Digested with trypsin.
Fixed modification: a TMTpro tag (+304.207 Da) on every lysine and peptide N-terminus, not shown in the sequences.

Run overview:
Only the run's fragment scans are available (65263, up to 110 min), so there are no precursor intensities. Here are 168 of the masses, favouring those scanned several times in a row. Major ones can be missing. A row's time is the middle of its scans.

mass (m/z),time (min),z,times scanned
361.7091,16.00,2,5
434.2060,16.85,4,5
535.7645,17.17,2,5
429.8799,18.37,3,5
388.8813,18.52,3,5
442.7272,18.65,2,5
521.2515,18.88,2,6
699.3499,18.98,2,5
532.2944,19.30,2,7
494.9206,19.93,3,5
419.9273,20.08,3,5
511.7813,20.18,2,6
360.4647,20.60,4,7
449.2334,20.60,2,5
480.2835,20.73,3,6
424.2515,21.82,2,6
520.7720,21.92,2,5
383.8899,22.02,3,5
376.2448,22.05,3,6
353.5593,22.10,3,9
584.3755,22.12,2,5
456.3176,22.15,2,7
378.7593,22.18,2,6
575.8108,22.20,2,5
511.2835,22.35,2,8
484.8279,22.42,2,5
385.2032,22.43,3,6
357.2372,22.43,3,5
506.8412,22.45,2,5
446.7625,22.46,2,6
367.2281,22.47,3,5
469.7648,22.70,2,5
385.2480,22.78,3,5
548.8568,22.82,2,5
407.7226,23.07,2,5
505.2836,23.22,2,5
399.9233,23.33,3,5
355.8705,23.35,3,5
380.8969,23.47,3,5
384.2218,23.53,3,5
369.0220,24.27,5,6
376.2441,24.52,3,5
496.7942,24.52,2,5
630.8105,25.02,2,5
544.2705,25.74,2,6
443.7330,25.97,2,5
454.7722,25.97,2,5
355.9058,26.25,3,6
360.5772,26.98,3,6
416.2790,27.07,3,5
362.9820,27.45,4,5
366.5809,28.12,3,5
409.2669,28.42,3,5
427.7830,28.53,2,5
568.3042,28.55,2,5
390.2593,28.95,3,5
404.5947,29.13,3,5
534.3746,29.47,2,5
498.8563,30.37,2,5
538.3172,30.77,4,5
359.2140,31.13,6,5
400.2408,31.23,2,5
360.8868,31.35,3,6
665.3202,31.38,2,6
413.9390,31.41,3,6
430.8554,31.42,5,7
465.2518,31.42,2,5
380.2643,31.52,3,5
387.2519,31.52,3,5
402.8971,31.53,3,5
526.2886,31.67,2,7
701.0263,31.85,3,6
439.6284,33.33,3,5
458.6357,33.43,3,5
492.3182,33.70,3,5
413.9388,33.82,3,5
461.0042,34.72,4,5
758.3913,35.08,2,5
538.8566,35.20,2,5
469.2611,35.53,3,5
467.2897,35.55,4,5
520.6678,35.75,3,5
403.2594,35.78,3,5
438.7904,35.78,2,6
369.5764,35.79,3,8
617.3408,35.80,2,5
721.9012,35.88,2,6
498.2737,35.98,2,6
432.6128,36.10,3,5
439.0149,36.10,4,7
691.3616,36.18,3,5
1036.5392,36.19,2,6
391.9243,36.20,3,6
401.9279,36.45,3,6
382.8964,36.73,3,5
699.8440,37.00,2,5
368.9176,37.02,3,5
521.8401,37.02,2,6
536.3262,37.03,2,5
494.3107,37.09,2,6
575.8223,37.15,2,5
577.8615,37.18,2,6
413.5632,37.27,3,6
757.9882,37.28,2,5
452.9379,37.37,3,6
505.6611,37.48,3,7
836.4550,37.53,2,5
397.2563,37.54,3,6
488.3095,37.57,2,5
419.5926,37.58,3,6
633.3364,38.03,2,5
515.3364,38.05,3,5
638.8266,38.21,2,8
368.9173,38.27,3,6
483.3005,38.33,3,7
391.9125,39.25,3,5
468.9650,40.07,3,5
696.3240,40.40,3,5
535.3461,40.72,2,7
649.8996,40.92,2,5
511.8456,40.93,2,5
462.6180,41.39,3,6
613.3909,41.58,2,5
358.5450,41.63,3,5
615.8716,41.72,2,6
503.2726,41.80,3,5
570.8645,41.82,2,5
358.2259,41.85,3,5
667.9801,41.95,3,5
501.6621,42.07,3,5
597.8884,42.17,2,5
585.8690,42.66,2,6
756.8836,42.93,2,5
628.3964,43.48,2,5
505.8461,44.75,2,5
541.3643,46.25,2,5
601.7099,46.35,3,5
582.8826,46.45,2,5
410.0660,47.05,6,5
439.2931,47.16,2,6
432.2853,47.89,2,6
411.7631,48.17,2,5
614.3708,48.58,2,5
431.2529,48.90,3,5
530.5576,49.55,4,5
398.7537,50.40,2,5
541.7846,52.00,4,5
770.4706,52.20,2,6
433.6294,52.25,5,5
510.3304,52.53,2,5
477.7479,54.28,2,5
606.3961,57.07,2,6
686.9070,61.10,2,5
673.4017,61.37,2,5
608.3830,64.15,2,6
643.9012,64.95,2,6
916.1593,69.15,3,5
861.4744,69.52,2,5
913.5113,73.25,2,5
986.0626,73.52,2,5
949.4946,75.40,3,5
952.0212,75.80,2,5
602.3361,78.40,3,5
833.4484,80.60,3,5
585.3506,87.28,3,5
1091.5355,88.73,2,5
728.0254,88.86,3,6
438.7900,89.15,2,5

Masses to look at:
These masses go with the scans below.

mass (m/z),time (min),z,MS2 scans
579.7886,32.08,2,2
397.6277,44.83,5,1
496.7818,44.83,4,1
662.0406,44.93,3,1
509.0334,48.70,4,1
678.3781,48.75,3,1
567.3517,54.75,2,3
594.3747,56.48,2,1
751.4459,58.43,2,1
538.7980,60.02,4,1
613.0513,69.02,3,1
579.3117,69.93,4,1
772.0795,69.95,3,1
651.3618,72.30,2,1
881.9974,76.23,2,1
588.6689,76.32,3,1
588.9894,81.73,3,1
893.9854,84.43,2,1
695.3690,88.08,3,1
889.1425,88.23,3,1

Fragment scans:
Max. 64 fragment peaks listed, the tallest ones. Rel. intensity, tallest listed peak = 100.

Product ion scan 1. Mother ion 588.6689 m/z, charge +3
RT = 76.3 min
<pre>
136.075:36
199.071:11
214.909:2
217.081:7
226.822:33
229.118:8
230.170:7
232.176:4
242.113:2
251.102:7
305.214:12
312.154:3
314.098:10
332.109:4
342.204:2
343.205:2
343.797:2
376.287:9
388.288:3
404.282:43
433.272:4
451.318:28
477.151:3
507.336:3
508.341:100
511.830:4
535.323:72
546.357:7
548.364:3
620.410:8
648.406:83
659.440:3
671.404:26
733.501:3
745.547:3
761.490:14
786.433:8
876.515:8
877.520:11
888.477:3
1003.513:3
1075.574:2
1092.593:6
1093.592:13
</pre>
Potential peptides:
#1 VMLIDTDYGK as its M+1 isotope, probability 0.99
Peak assignments: 136.075 [imm. Y] | 199.071 [internal DT-18] | 217.081 [internal DT] | 229.118 [internal ID] | 305.214 [cleaved tag] | 314.098 [internal DTD-18] | 332.109 [internal DTD] | 342.204 [internal LID] | 376.287 [a1] | 404.282 [b1] | 451.318 [y1] | 508.341 [y2] | 535.323 [b2] | 620.410 [a3] | 648.406 [b3] | 671.404 [y3] | 733.501 [a4] | 761.490 [b4] | 786.433 [y4] | 876.515 [b5] | 877.520 [b5 M+1] | 1092.593 [b7] | 1093.592 [b7 M+1]

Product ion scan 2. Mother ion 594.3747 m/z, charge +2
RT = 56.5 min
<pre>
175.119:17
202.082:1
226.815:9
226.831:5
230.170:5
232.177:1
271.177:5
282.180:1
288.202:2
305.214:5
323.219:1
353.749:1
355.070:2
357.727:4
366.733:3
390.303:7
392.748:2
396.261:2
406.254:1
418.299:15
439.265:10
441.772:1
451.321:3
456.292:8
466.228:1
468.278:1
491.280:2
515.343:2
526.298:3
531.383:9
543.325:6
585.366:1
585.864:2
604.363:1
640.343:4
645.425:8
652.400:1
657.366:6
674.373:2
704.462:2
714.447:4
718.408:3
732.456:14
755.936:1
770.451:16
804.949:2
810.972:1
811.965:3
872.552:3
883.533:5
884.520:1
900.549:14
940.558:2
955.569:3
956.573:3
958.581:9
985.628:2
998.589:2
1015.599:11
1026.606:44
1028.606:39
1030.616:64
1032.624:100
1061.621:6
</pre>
Potential peptides:
#1 IINSPAIR, probability 0.99
Peak assignments: 175.119 [y1] | 271.177 [y2-17] | 282.180 [internal PAI] | 288.202 [y2] | 305.214 [cleaved tag] | 390.303 [a1] | 418.299 [b1] | 439.265 [y4-17] | 456.292 [y4] | 526.298 [y5-17] | 531.383 [b2] | 543.325 [y5] | 585.366 [precursor-18^2] | 585.864 [precursor-17^2] | 640.343 [y6-17] | 645.425 [b3] | 657.366 [y6] | 704.462 [a4] | 714.447 [b4-18] | 732.456 [b4] | 770.451 [y7] | 872.552 [a6] | 900.549 [b6]

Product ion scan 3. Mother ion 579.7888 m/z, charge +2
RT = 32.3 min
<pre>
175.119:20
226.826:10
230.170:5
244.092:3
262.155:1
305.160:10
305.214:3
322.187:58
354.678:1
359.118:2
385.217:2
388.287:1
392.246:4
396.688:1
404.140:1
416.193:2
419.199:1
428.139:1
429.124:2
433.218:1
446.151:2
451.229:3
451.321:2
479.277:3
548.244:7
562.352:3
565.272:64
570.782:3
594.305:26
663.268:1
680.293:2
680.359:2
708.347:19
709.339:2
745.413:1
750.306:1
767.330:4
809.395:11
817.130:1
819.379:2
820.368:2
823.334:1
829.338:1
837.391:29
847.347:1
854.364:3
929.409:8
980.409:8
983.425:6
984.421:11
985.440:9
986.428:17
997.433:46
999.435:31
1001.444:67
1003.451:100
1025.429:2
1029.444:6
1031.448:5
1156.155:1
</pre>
Potential peptides:
#1 SSDNQ(deam)FR, probability 0.99
Peak assignments: 175.119 [y1] | 244.092 [internal NQ(deam)] | 305.160 [y2-17] | 305.214 [cleaved tag] | 322.187 [y2] | 359.118 [internal DNQ(deam)] | 392.246 [b1] | 433.218 [y3-18] | 446.151 [internal SDNQ(deam)] | 451.229 [y3] | 479.277 [b2] | 548.244 [y4-17] | 565.272 [y4] | 570.782 [precursor-18^2] | 594.305 [b3] | 663.268 [y5-17] | 680.293 [y5] | 708.347 [b4] | 750.306 [y6-17] | 767.330 [y6] | 809.395 [a5] | 819.379 [b5-18] | 820.368 [b5-17] | 837.391 [b5]

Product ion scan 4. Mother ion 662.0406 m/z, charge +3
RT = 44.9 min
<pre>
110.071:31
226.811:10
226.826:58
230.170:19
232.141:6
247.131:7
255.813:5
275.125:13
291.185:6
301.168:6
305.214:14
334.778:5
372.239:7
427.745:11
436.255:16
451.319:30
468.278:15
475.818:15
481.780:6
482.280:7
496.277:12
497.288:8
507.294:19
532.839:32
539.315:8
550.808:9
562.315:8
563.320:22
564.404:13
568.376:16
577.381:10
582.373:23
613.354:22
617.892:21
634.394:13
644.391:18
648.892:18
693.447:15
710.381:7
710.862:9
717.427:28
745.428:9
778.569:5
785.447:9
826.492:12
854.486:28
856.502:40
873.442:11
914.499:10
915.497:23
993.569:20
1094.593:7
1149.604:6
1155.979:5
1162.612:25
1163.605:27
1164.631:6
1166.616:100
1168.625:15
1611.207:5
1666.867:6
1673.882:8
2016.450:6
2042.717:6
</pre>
Potential peptides:
#1 MAPIHHHYELK, probability 0.99
Peak assignments: 110.071 [imm. H] | 305.214 [cleaved tag] | 427.745 [b5^2] | 436.255 [b1] | 451.319 [y1] | 496.277 [b6^2] | 497.288 [y5^2] | 507.294 [b2] | 564.404 [y2] | 693.447 [y3] | 710.862 [b9^2] | 717.427 [b4] | 826.492 [a5] | 854.486 [b5] | 856.502 [y4] | 993.569 [y5]

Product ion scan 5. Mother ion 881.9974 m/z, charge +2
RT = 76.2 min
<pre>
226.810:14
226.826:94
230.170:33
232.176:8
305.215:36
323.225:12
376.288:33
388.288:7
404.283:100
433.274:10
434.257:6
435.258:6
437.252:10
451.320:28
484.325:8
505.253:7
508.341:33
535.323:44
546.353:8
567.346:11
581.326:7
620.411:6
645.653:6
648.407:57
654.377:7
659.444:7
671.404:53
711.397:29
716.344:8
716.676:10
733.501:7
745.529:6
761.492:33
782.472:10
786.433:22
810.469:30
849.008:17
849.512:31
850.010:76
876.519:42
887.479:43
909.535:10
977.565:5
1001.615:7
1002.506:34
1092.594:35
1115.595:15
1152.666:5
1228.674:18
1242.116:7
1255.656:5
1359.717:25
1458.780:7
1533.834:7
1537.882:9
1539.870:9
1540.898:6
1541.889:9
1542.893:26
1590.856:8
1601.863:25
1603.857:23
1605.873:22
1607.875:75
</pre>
Potential peptides:
#1 VMLIDTDYGK, probability 0.99
Peak assignments: 305.215 [cleaved tag] | 376.288 [a1] | 404.283 [b1] | 451.320 [y1] | 508.341 [y2] | 535.323 [b2] | 620.411 [a3] | 648.407 [b3] | 654.377 [y3-17] | 671.404 [y3] | 733.501 [a4] | 761.492 [b4] | 786.433 [y4] | 876.519 [b5] | 887.479 [y5] | 977.565 [b6] | 1002.506 [y6] | 1092.594 [b7] | 1115.595 [y7] | 1228.674 [y8] | 1255.656 [b8] | 1359.717 [y9]

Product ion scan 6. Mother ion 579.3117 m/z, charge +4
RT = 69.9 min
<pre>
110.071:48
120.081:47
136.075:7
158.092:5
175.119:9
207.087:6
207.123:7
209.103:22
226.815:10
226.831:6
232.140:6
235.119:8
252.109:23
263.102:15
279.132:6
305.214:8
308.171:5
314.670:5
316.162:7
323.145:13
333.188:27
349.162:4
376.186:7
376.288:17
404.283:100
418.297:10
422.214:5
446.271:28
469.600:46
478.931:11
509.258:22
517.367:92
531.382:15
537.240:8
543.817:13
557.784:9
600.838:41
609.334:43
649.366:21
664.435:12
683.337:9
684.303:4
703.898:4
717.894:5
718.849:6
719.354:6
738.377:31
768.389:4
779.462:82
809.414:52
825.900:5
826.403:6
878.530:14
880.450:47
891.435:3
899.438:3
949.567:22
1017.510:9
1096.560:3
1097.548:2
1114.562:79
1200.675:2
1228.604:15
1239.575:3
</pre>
Potential peptides:
#1 VIFDVAHNPHAAEYLTGR, probability 0.99
Peak assignments: 110.071 [imm. H] | 120.081 [imm. F] | 136.075 [imm. Y] | 158.092 [y1-17] | 175.119 [y1] | 207.123 [internal PH-28] | 209.103 [internal AH] | 232.140 [y2] | 235.119 [internal PH] | 252.109 [internal HN] | 263.102 [internal FD] | 305.214 [cleaved tag] | 308.171 [internal VAH] | 316.162 [y3-17] | 323.145 [internal AHN] | 333.188 [y3] | 349.162 [internal HNP] | 376.186 [internal IFD] | 376.288 [a1] | 404.283 [b1] | 422.214 [internal VAHN] | 446.271 [y4] | 478.931 [b10^3] | 509.258 [y9^2] | 517.367 [b2] | 543.817 [b7^2] | 557.784 [y10^2] | 600.838 [b8^2] | 609.334 [y5] | 649.366 [b9^2] | 664.435 [b3] | 683.337 [y12^2] | 717.894 [b10^2] | 718.849 [y13^2] | 719.354 [y13^2 M+1] | 738.377 [y6] | 768.389 [y14^2] | 779.462 [b4] | 809.414 [y7] | 825.900 [y15^2] | 826.403 [y15^2 M+1] | 878.530 [b5] | 880.450 [y8] | 899.438 [y16^2] | 949.567 [b6] | 1017.510 [y9] | 1096.560 [y10-18] | 1114.562 [y10] | 1200.675 [b8] | 1228.604 [y11]

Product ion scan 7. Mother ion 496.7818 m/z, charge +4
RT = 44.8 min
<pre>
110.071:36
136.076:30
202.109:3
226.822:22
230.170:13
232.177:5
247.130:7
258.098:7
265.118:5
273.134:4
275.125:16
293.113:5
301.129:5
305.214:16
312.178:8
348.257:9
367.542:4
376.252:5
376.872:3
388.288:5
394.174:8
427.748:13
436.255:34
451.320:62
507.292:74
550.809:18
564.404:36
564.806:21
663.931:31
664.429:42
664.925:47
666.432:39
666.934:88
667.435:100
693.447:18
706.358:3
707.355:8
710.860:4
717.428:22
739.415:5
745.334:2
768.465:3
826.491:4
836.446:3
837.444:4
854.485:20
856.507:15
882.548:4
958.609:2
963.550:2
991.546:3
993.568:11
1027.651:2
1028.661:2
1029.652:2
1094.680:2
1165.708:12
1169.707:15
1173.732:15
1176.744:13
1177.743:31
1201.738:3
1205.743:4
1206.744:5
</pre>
Same neutral mass as scan 4, at another charge and at about the same time. Shared peaks include that scan's b5, b5^2, b9^2, y1, y2, y3, y4 and y5.
Potential peptides:
#1 MAPIHHHYELK, probability 0.99
Peak assignments: 110.071 [imm. H] | 136.076 [imm. Y] | 305.214 [cleaved tag] | 376.872 [b7^3] | 427.748 [b5^2] | 436.255 [b1] | 451.320 [y1] | 507.292 [b2] | 564.404 [y2] | 564.806 [b7^2] | 693.447 [y3] | 710.860 [b9^2] | 717.428 [b4] | 739.415 [y9^2] | 826.491 [a5] | 854.485 [b5] | 856.507 [y4] | 963.550 [a6] | 991.546 [b6] | 993.568 [y5]

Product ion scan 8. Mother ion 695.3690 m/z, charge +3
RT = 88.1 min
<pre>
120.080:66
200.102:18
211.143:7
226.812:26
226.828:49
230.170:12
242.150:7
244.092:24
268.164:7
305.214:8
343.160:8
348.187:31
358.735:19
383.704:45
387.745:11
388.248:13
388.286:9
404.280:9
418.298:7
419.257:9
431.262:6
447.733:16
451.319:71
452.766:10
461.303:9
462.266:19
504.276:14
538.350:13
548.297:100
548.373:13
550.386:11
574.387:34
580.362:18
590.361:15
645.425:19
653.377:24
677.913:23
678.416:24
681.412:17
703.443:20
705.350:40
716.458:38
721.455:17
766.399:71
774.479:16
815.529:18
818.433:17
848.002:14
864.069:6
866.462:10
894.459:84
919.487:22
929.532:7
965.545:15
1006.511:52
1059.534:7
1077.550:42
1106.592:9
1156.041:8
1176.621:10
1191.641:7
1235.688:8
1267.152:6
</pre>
Potential peptides:
#1 NEFAQLASTINESLSR, probability 0.99
Peak assignments: 120.080 [imm. F] | 305.214 [cleaved tag] | 419.257 [b1] | 462.266 [y4] | 548.297 [b2] | 705.350 [y6] | 766.399 [b4] | 818.433 [y7] | 866.462 [a5] | 894.459 [b5] | 919.487 [y8] | 1006.511 [y9] | 1059.534 [y10-18] | 1077.550 [y10]
Likely interfering peptide: LINAVQDVYLDSK (3+), giving 451.319 [y1] | 538.350 [y2] | 645.425 [b3] | 653.377 [y3] | 716.458 [b4] | 815.529 [b5]

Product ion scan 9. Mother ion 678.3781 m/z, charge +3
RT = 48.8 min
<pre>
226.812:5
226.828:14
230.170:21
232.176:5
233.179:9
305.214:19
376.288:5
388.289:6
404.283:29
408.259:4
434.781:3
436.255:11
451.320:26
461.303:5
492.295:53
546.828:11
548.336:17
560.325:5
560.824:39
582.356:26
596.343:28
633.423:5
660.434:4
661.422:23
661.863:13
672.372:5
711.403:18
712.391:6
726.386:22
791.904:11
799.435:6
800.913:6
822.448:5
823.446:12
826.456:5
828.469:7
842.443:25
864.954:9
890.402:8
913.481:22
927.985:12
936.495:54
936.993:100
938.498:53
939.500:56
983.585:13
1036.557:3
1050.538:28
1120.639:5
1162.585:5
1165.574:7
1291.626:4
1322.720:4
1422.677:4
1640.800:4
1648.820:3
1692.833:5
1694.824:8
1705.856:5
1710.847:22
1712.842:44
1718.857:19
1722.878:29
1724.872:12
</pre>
Potential peptides:
#1 MKDHAMEMK, probability 0.99
Peak assignments: 305.214 [cleaved tag] | 408.259 [a1] | 434.781 [b2^2] | 436.255 [b1] | 451.320 [y1] | 492.295 [b3^2] | 560.824 [b4^2] | 582.356 [y2] | 596.343 [b5^2] | 661.863 [b6^2] | 672.372 [precursor-18^3] | 711.403 [y3] | 726.386 [b7^2] | 791.904 [b8^2] | 799.435 [y8^2] | 842.443 [y4] | 913.481 [y5] | 983.585 [b3] | 1050.538 [y6] | 1120.639 [b4] | 1165.574 [y7] | 1322.720 [b6]

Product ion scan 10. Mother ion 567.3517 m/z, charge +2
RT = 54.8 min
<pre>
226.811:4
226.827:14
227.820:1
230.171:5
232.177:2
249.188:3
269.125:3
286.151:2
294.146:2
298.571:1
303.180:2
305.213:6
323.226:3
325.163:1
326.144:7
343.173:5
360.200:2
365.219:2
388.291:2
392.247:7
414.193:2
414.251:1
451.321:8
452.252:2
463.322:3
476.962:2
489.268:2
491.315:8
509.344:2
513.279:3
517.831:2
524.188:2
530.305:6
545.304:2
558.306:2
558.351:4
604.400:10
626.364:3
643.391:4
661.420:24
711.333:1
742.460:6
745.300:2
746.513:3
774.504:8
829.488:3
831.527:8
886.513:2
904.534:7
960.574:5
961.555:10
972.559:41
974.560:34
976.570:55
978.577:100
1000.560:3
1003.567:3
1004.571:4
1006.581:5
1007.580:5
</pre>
Potential peptides:
#1 SVLGIGQR, probability 0.99
Peak assignments: 286.151 [y2-17] | 303.180 [y2] | 305.213 [cleaved tag] | 343.173 [y3-17] | 360.200 [y3] | 392.247 [b1] | 463.322 [a2] | 491.315 [b2] | 513.279 [y5-17] | 530.305 [y5] | 558.351 [precursor-18^2] | 604.400 [b3] | 626.364 [y6-17] | 643.391 [y6] | 661.420 [b4] | 742.460 [y7] | 746.513 [a5] | 774.504 [b5] | 831.527 [b6]

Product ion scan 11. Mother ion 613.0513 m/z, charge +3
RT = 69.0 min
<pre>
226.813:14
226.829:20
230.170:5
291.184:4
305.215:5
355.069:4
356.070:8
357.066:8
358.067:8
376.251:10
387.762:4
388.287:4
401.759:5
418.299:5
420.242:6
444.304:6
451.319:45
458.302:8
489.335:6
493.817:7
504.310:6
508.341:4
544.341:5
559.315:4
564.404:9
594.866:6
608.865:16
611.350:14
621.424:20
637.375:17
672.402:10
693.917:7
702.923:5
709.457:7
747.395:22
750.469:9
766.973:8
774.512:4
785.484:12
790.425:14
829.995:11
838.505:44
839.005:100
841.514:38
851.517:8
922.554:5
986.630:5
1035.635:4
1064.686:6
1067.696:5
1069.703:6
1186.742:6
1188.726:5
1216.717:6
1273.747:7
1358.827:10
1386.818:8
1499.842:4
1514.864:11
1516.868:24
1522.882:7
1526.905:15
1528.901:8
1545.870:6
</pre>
Potential peptides:
#1 DRLILATEGLK, probability 0.99
Peak assignments: 305.215 [cleaved tag] | 401.759 [b4^2] | 420.242 [b1] | 451.319 [y1] | 458.302 [b5^2] | 493.817 [b6^2] | 544.341 [b7^2] | 559.315 [b2-17] | 564.404 [y2] | 608.865 [b8^2] | 621.424 [y3] | 637.375 [b9^2] | 672.402 [b3-17] | 693.917 [b10^2] | 709.457 [y10^2] | 750.469 [y4] | 785.484 [b4-17] | 851.517 [y5] | 922.554 [y6] | 986.630 [b6] | 1035.635 [y7] | 1188.726 [a8] | 1216.717 [b8] | 1273.747 [b9] | 1358.827 [a10] | 1386.818 [b10]

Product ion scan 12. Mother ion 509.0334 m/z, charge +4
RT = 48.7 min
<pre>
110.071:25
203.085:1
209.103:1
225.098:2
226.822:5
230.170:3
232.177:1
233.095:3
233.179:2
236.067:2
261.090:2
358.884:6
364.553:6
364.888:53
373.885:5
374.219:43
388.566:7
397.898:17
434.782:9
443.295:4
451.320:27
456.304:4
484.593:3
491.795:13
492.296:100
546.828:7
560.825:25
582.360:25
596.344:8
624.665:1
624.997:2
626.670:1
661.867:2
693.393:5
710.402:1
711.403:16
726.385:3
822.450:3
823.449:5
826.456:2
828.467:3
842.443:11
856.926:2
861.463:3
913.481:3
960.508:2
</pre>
The same neutral mass as scan 9, at another charge and at about the same time. The peaks in common include scan 9's b5^2, b6^2, b7^2, y1, y2, y3, y4 and y5.
Potential peptides:
#1 MKDHAMEMK, probability 0.99
Peak assignments: 110.071 [imm. H] | 203.085 [internal AM] | 209.103 [internal HA] | 233.095 [internal ME-28] | 261.090 [internal ME] | 374.219 [b4^3] | 397.898 [b5^3] | 434.782 [b2^2] | 451.320 [y1] | 484.593 [b7^3] | 492.296 [b3^2] | 560.825 [b4^2] | 582.360 [y2] | 596.344 [b5^2] | 661.867 [b6^2] | 693.393 [y3-18] | 711.403 [y3] | 726.385 [b7^2] | 842.443 [y4] | 913.481 [y5]

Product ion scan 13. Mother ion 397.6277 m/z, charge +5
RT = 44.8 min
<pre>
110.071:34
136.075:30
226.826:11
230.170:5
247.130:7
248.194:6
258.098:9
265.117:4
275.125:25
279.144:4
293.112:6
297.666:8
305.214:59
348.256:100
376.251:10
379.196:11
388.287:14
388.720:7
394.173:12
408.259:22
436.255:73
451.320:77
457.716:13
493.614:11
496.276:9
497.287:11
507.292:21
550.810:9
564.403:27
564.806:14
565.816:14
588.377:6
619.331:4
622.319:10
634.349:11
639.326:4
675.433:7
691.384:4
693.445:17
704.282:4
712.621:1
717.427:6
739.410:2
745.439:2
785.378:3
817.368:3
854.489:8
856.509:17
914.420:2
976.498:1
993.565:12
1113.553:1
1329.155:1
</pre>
The same neutral mass as scan 4, in a different charge state and at about the same time. Shared peaks include that scan's b5, b6^2, y1, y2, y3, y4, y5 and y5^2.
Potential peptides:
#1 MAPIHHHYELK, probability 0.99
Peak assignments: 110.071 [imm. H] | 136.075 [imm. Y] | 247.130 [internal HH-28] | 265.117 [internal YE-28] | 275.125 [internal HH] | 293.112 [internal YE] | 305.214 [cleaved tag] | 408.259 [a1] | 436.255 [b1] | 451.320 [y1] | 496.276 [b6^2] | 497.287 [y5^2] | 507.292 [b2] | 564.403 [y2] | 564.806 [b7^2] | 565.816 [y6^2] | 622.319 [internal PIHHH] | 634.349 [y7^2] | 675.433 [y3-18] | 693.445 [y3] | 717.427 [b4] | 739.410 [y9^2] | 785.378 [internal PIHHHY] | 854.489 [b5] | 856.509 [y4] | 993.565 [y5]

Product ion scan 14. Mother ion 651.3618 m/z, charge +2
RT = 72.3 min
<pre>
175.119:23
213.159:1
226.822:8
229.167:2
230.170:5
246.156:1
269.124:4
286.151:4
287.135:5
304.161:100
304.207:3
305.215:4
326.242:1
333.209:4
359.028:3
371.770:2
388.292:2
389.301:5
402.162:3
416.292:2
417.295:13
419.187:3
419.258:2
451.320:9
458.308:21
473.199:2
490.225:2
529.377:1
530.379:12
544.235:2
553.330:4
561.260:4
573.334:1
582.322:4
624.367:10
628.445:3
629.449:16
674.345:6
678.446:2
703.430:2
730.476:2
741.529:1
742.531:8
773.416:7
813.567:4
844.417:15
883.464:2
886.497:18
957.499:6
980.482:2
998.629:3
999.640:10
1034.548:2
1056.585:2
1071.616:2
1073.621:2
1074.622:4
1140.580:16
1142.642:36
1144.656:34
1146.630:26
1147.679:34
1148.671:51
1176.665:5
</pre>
Potential peptides:
#1 NYFDLVAR, probability 0.90
Peak assignments: 175.119 [y1] | 246.156 [y2] | 305.215 [cleaved tag] | 419.258 [b1] | 458.308 [y4] | 573.334 [y5] | 582.322 [b2] | 844.417 [b4] | 883.464 [y7] | 957.499 [b5]

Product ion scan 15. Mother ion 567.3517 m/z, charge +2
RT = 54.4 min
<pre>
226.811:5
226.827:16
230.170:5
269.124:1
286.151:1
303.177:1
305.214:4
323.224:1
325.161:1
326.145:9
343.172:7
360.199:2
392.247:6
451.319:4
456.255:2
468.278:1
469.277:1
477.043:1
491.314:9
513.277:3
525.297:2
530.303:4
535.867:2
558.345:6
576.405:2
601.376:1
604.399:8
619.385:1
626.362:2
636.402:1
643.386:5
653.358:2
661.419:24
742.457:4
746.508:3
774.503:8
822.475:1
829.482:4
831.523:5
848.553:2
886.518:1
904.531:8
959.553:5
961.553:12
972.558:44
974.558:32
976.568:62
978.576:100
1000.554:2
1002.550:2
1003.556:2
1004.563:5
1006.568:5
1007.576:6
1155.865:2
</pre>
The same precursor as scan 10 and at about the same time. Recurring here: that scan's b4, b5, b6, y2, y3, y5, y6 and y7.
Potential peptides:
#1 SVLGIGQR, probability 0.99
Peak assignments: 286.151 [y2-17] | 303.177 [y2] | 305.214 [cleaved tag] | 343.172 [y3-17] | 360.199 [y3] | 392.247 [b1] | 456.255 [y4-17] | 491.314 [b2] | 513.277 [y5-17] | 530.303 [y5] | 558.345 [precursor-18^2] | 576.405 [a3] | 604.399 [b3] | 626.362 [y6-17] | 643.386 [y6] | 661.419 [b4] | 742.457 [y7] | 746.508 [a5] | 774.503 [b5] | 831.523 [b6]

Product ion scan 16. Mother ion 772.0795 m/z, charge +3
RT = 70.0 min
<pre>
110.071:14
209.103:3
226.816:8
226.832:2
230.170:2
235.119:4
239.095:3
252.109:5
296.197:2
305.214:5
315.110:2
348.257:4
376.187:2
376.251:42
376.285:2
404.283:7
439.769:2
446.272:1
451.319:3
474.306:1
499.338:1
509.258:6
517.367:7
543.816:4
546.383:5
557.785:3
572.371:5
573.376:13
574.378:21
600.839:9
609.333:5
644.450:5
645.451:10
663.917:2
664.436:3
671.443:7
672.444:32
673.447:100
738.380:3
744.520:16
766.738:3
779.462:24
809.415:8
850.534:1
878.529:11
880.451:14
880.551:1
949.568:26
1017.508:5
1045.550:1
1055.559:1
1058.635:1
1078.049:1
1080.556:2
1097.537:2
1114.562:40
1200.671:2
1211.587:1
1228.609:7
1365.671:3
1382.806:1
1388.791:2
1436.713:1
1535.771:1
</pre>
The same neutral mass as scan 6, at another charge and at about the same time. Recurring here: that scan's y6, y7, y8, y9, y9^2, y10, y10^2 and y11.
Potential peptides:
#1 VIFDVAHNPHAAEYLTGR, probability 0.99
Peak assignments: 110.071 [imm. H] | 305.214 [cleaved tag] | 376.187 [internal IFD] | 376.285 [a1] | 404.283 [b1] | 446.272 [y4] | 509.258 [y9^2] | 517.367 [b2] | 543.816 [b7^2] | 557.785 [y10^2] | 600.839 [b8^2] | 609.333 [y5] | 664.436 [b3] | 738.380 [y6] | 779.462 [b4] | 809.415 [y7] | 850.534 [a5] | 878.529 [b5] | 880.451 [y8] | 949.568 [b6] | 1017.508 [y9] | 1097.537 [y10-17] | 1114.562 [y10] | 1200.671 [b8] | 1211.587 [y11-17] | 1228.609 [y11] | 1365.671 [y12] | 1436.713 [y13] | 1535.771 [y14]

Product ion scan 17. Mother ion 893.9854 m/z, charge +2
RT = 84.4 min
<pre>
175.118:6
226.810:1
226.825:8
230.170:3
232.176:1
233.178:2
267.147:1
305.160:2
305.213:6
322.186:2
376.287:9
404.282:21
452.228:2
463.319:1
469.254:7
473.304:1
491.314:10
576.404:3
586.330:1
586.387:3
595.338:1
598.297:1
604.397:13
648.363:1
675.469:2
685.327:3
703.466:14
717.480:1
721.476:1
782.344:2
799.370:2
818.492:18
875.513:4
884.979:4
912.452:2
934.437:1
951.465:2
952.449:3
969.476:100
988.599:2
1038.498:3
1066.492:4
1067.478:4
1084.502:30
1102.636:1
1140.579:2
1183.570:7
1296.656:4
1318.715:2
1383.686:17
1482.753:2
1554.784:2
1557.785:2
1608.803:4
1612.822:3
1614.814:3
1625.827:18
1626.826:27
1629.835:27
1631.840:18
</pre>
Potential peptides:
#1 VSLVN(deam)GLNSEFFR, probability 0.99
Peak assignments: 175.118 [y1] | 305.160 [y2-17] | 305.213 [cleaved tag] | 322.186 [y2] | 376.287 [a1] | 404.282 [b1] | 452.228 [y3-17] | 463.319 [a2] | 469.254 [y3] | 473.304 [b2-18] | 491.314 [b2] | 576.404 [a3] | 586.387 [b3-18] | 598.297 [y4] | 604.397 [b3] | 675.469 [a4] | 685.327 [y5] | 703.466 [b4] | 782.344 [y6-17] | 799.370 [y6] | 818.492 [b5] | 875.513 [b6] | 884.979 [precursor-18^2] | 912.452 [y7] | 951.465 [y8-18] | 952.449 [y8-17] | 969.476 [y8] | 988.599 [b7] | 1066.492 [y9-18] | 1067.478 [y9-17] | 1084.502 [y9] | 1102.636 [b8] | 1183.570 [y10] | 1296.656 [y11] | 1318.715 [b10] | 1383.686 [y12]

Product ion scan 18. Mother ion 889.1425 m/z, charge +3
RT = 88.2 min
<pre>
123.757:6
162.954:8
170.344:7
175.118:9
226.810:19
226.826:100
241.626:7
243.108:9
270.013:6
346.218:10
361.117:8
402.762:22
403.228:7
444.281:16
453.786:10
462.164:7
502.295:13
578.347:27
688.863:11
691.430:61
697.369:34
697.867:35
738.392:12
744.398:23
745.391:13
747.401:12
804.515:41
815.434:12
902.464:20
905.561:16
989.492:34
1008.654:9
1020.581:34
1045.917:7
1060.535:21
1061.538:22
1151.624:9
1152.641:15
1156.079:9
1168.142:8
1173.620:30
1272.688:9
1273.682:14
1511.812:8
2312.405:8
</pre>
Potential peptides:
#1 TTALLTDMNQVLASSAGNAVEVR, probability 0.99
Peak assignments: 175.118 [y1] | 243.108 [internal NQ] | 361.117 [internal DMN] | 403.228 [y3] | 462.164 [internal TDMN] | 502.295 [y4] | 578.347 [b3] | 691.430 [b4] | 744.398 [y7] | 804.515 [b5] | 815.434 [y8] | 902.464 [y9] | 905.561 [b6] | 989.492 [y10] | 1020.581 [b7] | 1060.535 [y11] | 1061.538 [y11 M+1] | 1151.624 [b8] | 1173.620 [y12] | 1272.688 [y13]

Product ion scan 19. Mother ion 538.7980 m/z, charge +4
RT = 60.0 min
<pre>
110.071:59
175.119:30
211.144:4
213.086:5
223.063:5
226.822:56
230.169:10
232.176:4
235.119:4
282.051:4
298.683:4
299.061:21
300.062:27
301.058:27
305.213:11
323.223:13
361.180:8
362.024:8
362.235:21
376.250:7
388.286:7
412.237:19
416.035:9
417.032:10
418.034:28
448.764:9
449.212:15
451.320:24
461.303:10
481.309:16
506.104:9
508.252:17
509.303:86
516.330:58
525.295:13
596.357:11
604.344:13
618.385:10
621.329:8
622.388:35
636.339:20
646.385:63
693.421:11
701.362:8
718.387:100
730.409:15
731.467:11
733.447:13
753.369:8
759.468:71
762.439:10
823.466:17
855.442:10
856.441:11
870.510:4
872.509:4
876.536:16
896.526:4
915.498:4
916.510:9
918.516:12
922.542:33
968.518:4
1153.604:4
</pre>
Potential peptides:
#1 GFLASTPDVHPQM(ox)K, probability 0.99
Peak assignments: 110.071 [imm. H] | 305.213 [cleaved tag] | 362.235 [b1] | 412.237 [y4^2] | 449.212 [internal PDVH] | 451.320 [y1] | 481.309 [a2] | 509.303 [b2] | 604.344 [y8-64^2] | 622.388 [b3] | 636.339 [y8^2] | 693.421 [b4] | 762.439 [b5-18] | 823.466 [y4]
Likely interfering peptide: GVGQIHPIFADR (3+), giving 175.119 [y1] | 361.180 [y3] | 461.303 [b2] | 508.252 [y4] | 646.385 [b4] | 718.387 [y6] | 759.468 [b5] | 855.442 [y7] | 896.526 [b6] | 1153.604 [y10]

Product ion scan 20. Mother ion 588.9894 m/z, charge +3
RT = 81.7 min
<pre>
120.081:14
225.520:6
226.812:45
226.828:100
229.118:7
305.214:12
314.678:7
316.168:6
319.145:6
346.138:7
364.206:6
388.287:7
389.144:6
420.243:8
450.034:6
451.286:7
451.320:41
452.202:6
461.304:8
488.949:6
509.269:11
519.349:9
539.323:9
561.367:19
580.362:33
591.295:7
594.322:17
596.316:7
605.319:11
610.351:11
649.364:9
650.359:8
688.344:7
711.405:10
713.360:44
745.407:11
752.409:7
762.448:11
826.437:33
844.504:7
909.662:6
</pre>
Potential peptides:
#1 M(ox)GFGLLDMEK, probability 0.99
Peak assignments: 120.081 [imm. F] | 305.214 [cleaved tag] | 451.320 [y1] | 509.269 [b2] | 580.362 [y2] | 649.364 [b4-64] | 711.405 [y3] | 713.360 [b4] | 762.448 [b5-64] | 826.437 [b5]

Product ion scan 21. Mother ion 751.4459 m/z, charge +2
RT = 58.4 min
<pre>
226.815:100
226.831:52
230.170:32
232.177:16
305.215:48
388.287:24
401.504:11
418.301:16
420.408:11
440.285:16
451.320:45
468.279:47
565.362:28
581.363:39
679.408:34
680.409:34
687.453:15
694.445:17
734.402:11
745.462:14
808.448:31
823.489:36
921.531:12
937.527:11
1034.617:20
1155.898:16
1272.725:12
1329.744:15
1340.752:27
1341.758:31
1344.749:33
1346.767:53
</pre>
Potential peptides:
#1 YLIENNK, probability 0.99
Peak assignments: 305.215 [cleaved tag] | 440.285 [a1] | 451.320 [y1] | 468.279 [b1] | 565.362 [y2] | 581.363 [b2] | 679.408 [y3] | 694.445 [b3] | 808.448 [y4] | 823.489 [b4] | 921.531 [y5] | 937.527 [b5] | 1034.617 [y6]

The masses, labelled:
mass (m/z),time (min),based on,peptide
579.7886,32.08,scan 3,SSDNQ(deam)FR
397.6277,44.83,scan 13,MAPIHHHYELK
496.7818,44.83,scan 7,MAPIHHHYELK
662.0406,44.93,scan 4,MAPIHHHYELK
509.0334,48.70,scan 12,MKDHAMEMK
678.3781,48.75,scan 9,MKDHAMEMK
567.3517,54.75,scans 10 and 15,SVLGIGQR
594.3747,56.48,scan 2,IINSPAIR
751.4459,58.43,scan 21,YLIENNK
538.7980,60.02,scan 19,GFLASTPDVHPQM(ox)K
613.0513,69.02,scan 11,DRLILATEGLK
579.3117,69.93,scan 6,VIFDVAHNPHAAEYLTGR
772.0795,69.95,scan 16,VIFDVAHNPHAAEYLTGR
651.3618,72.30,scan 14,NYFDLVAR
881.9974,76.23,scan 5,VMLIDTDYGK
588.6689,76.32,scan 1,VMLIDTDYGK as its M+1 isotope
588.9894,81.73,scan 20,M(ox)GFGLLDMEK
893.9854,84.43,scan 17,VSLVN(deam)GLNSEFFR
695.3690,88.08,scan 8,NEFAQLASTINESLSR
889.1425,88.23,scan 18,TTALLTDMNQVLASSAGNAVEVR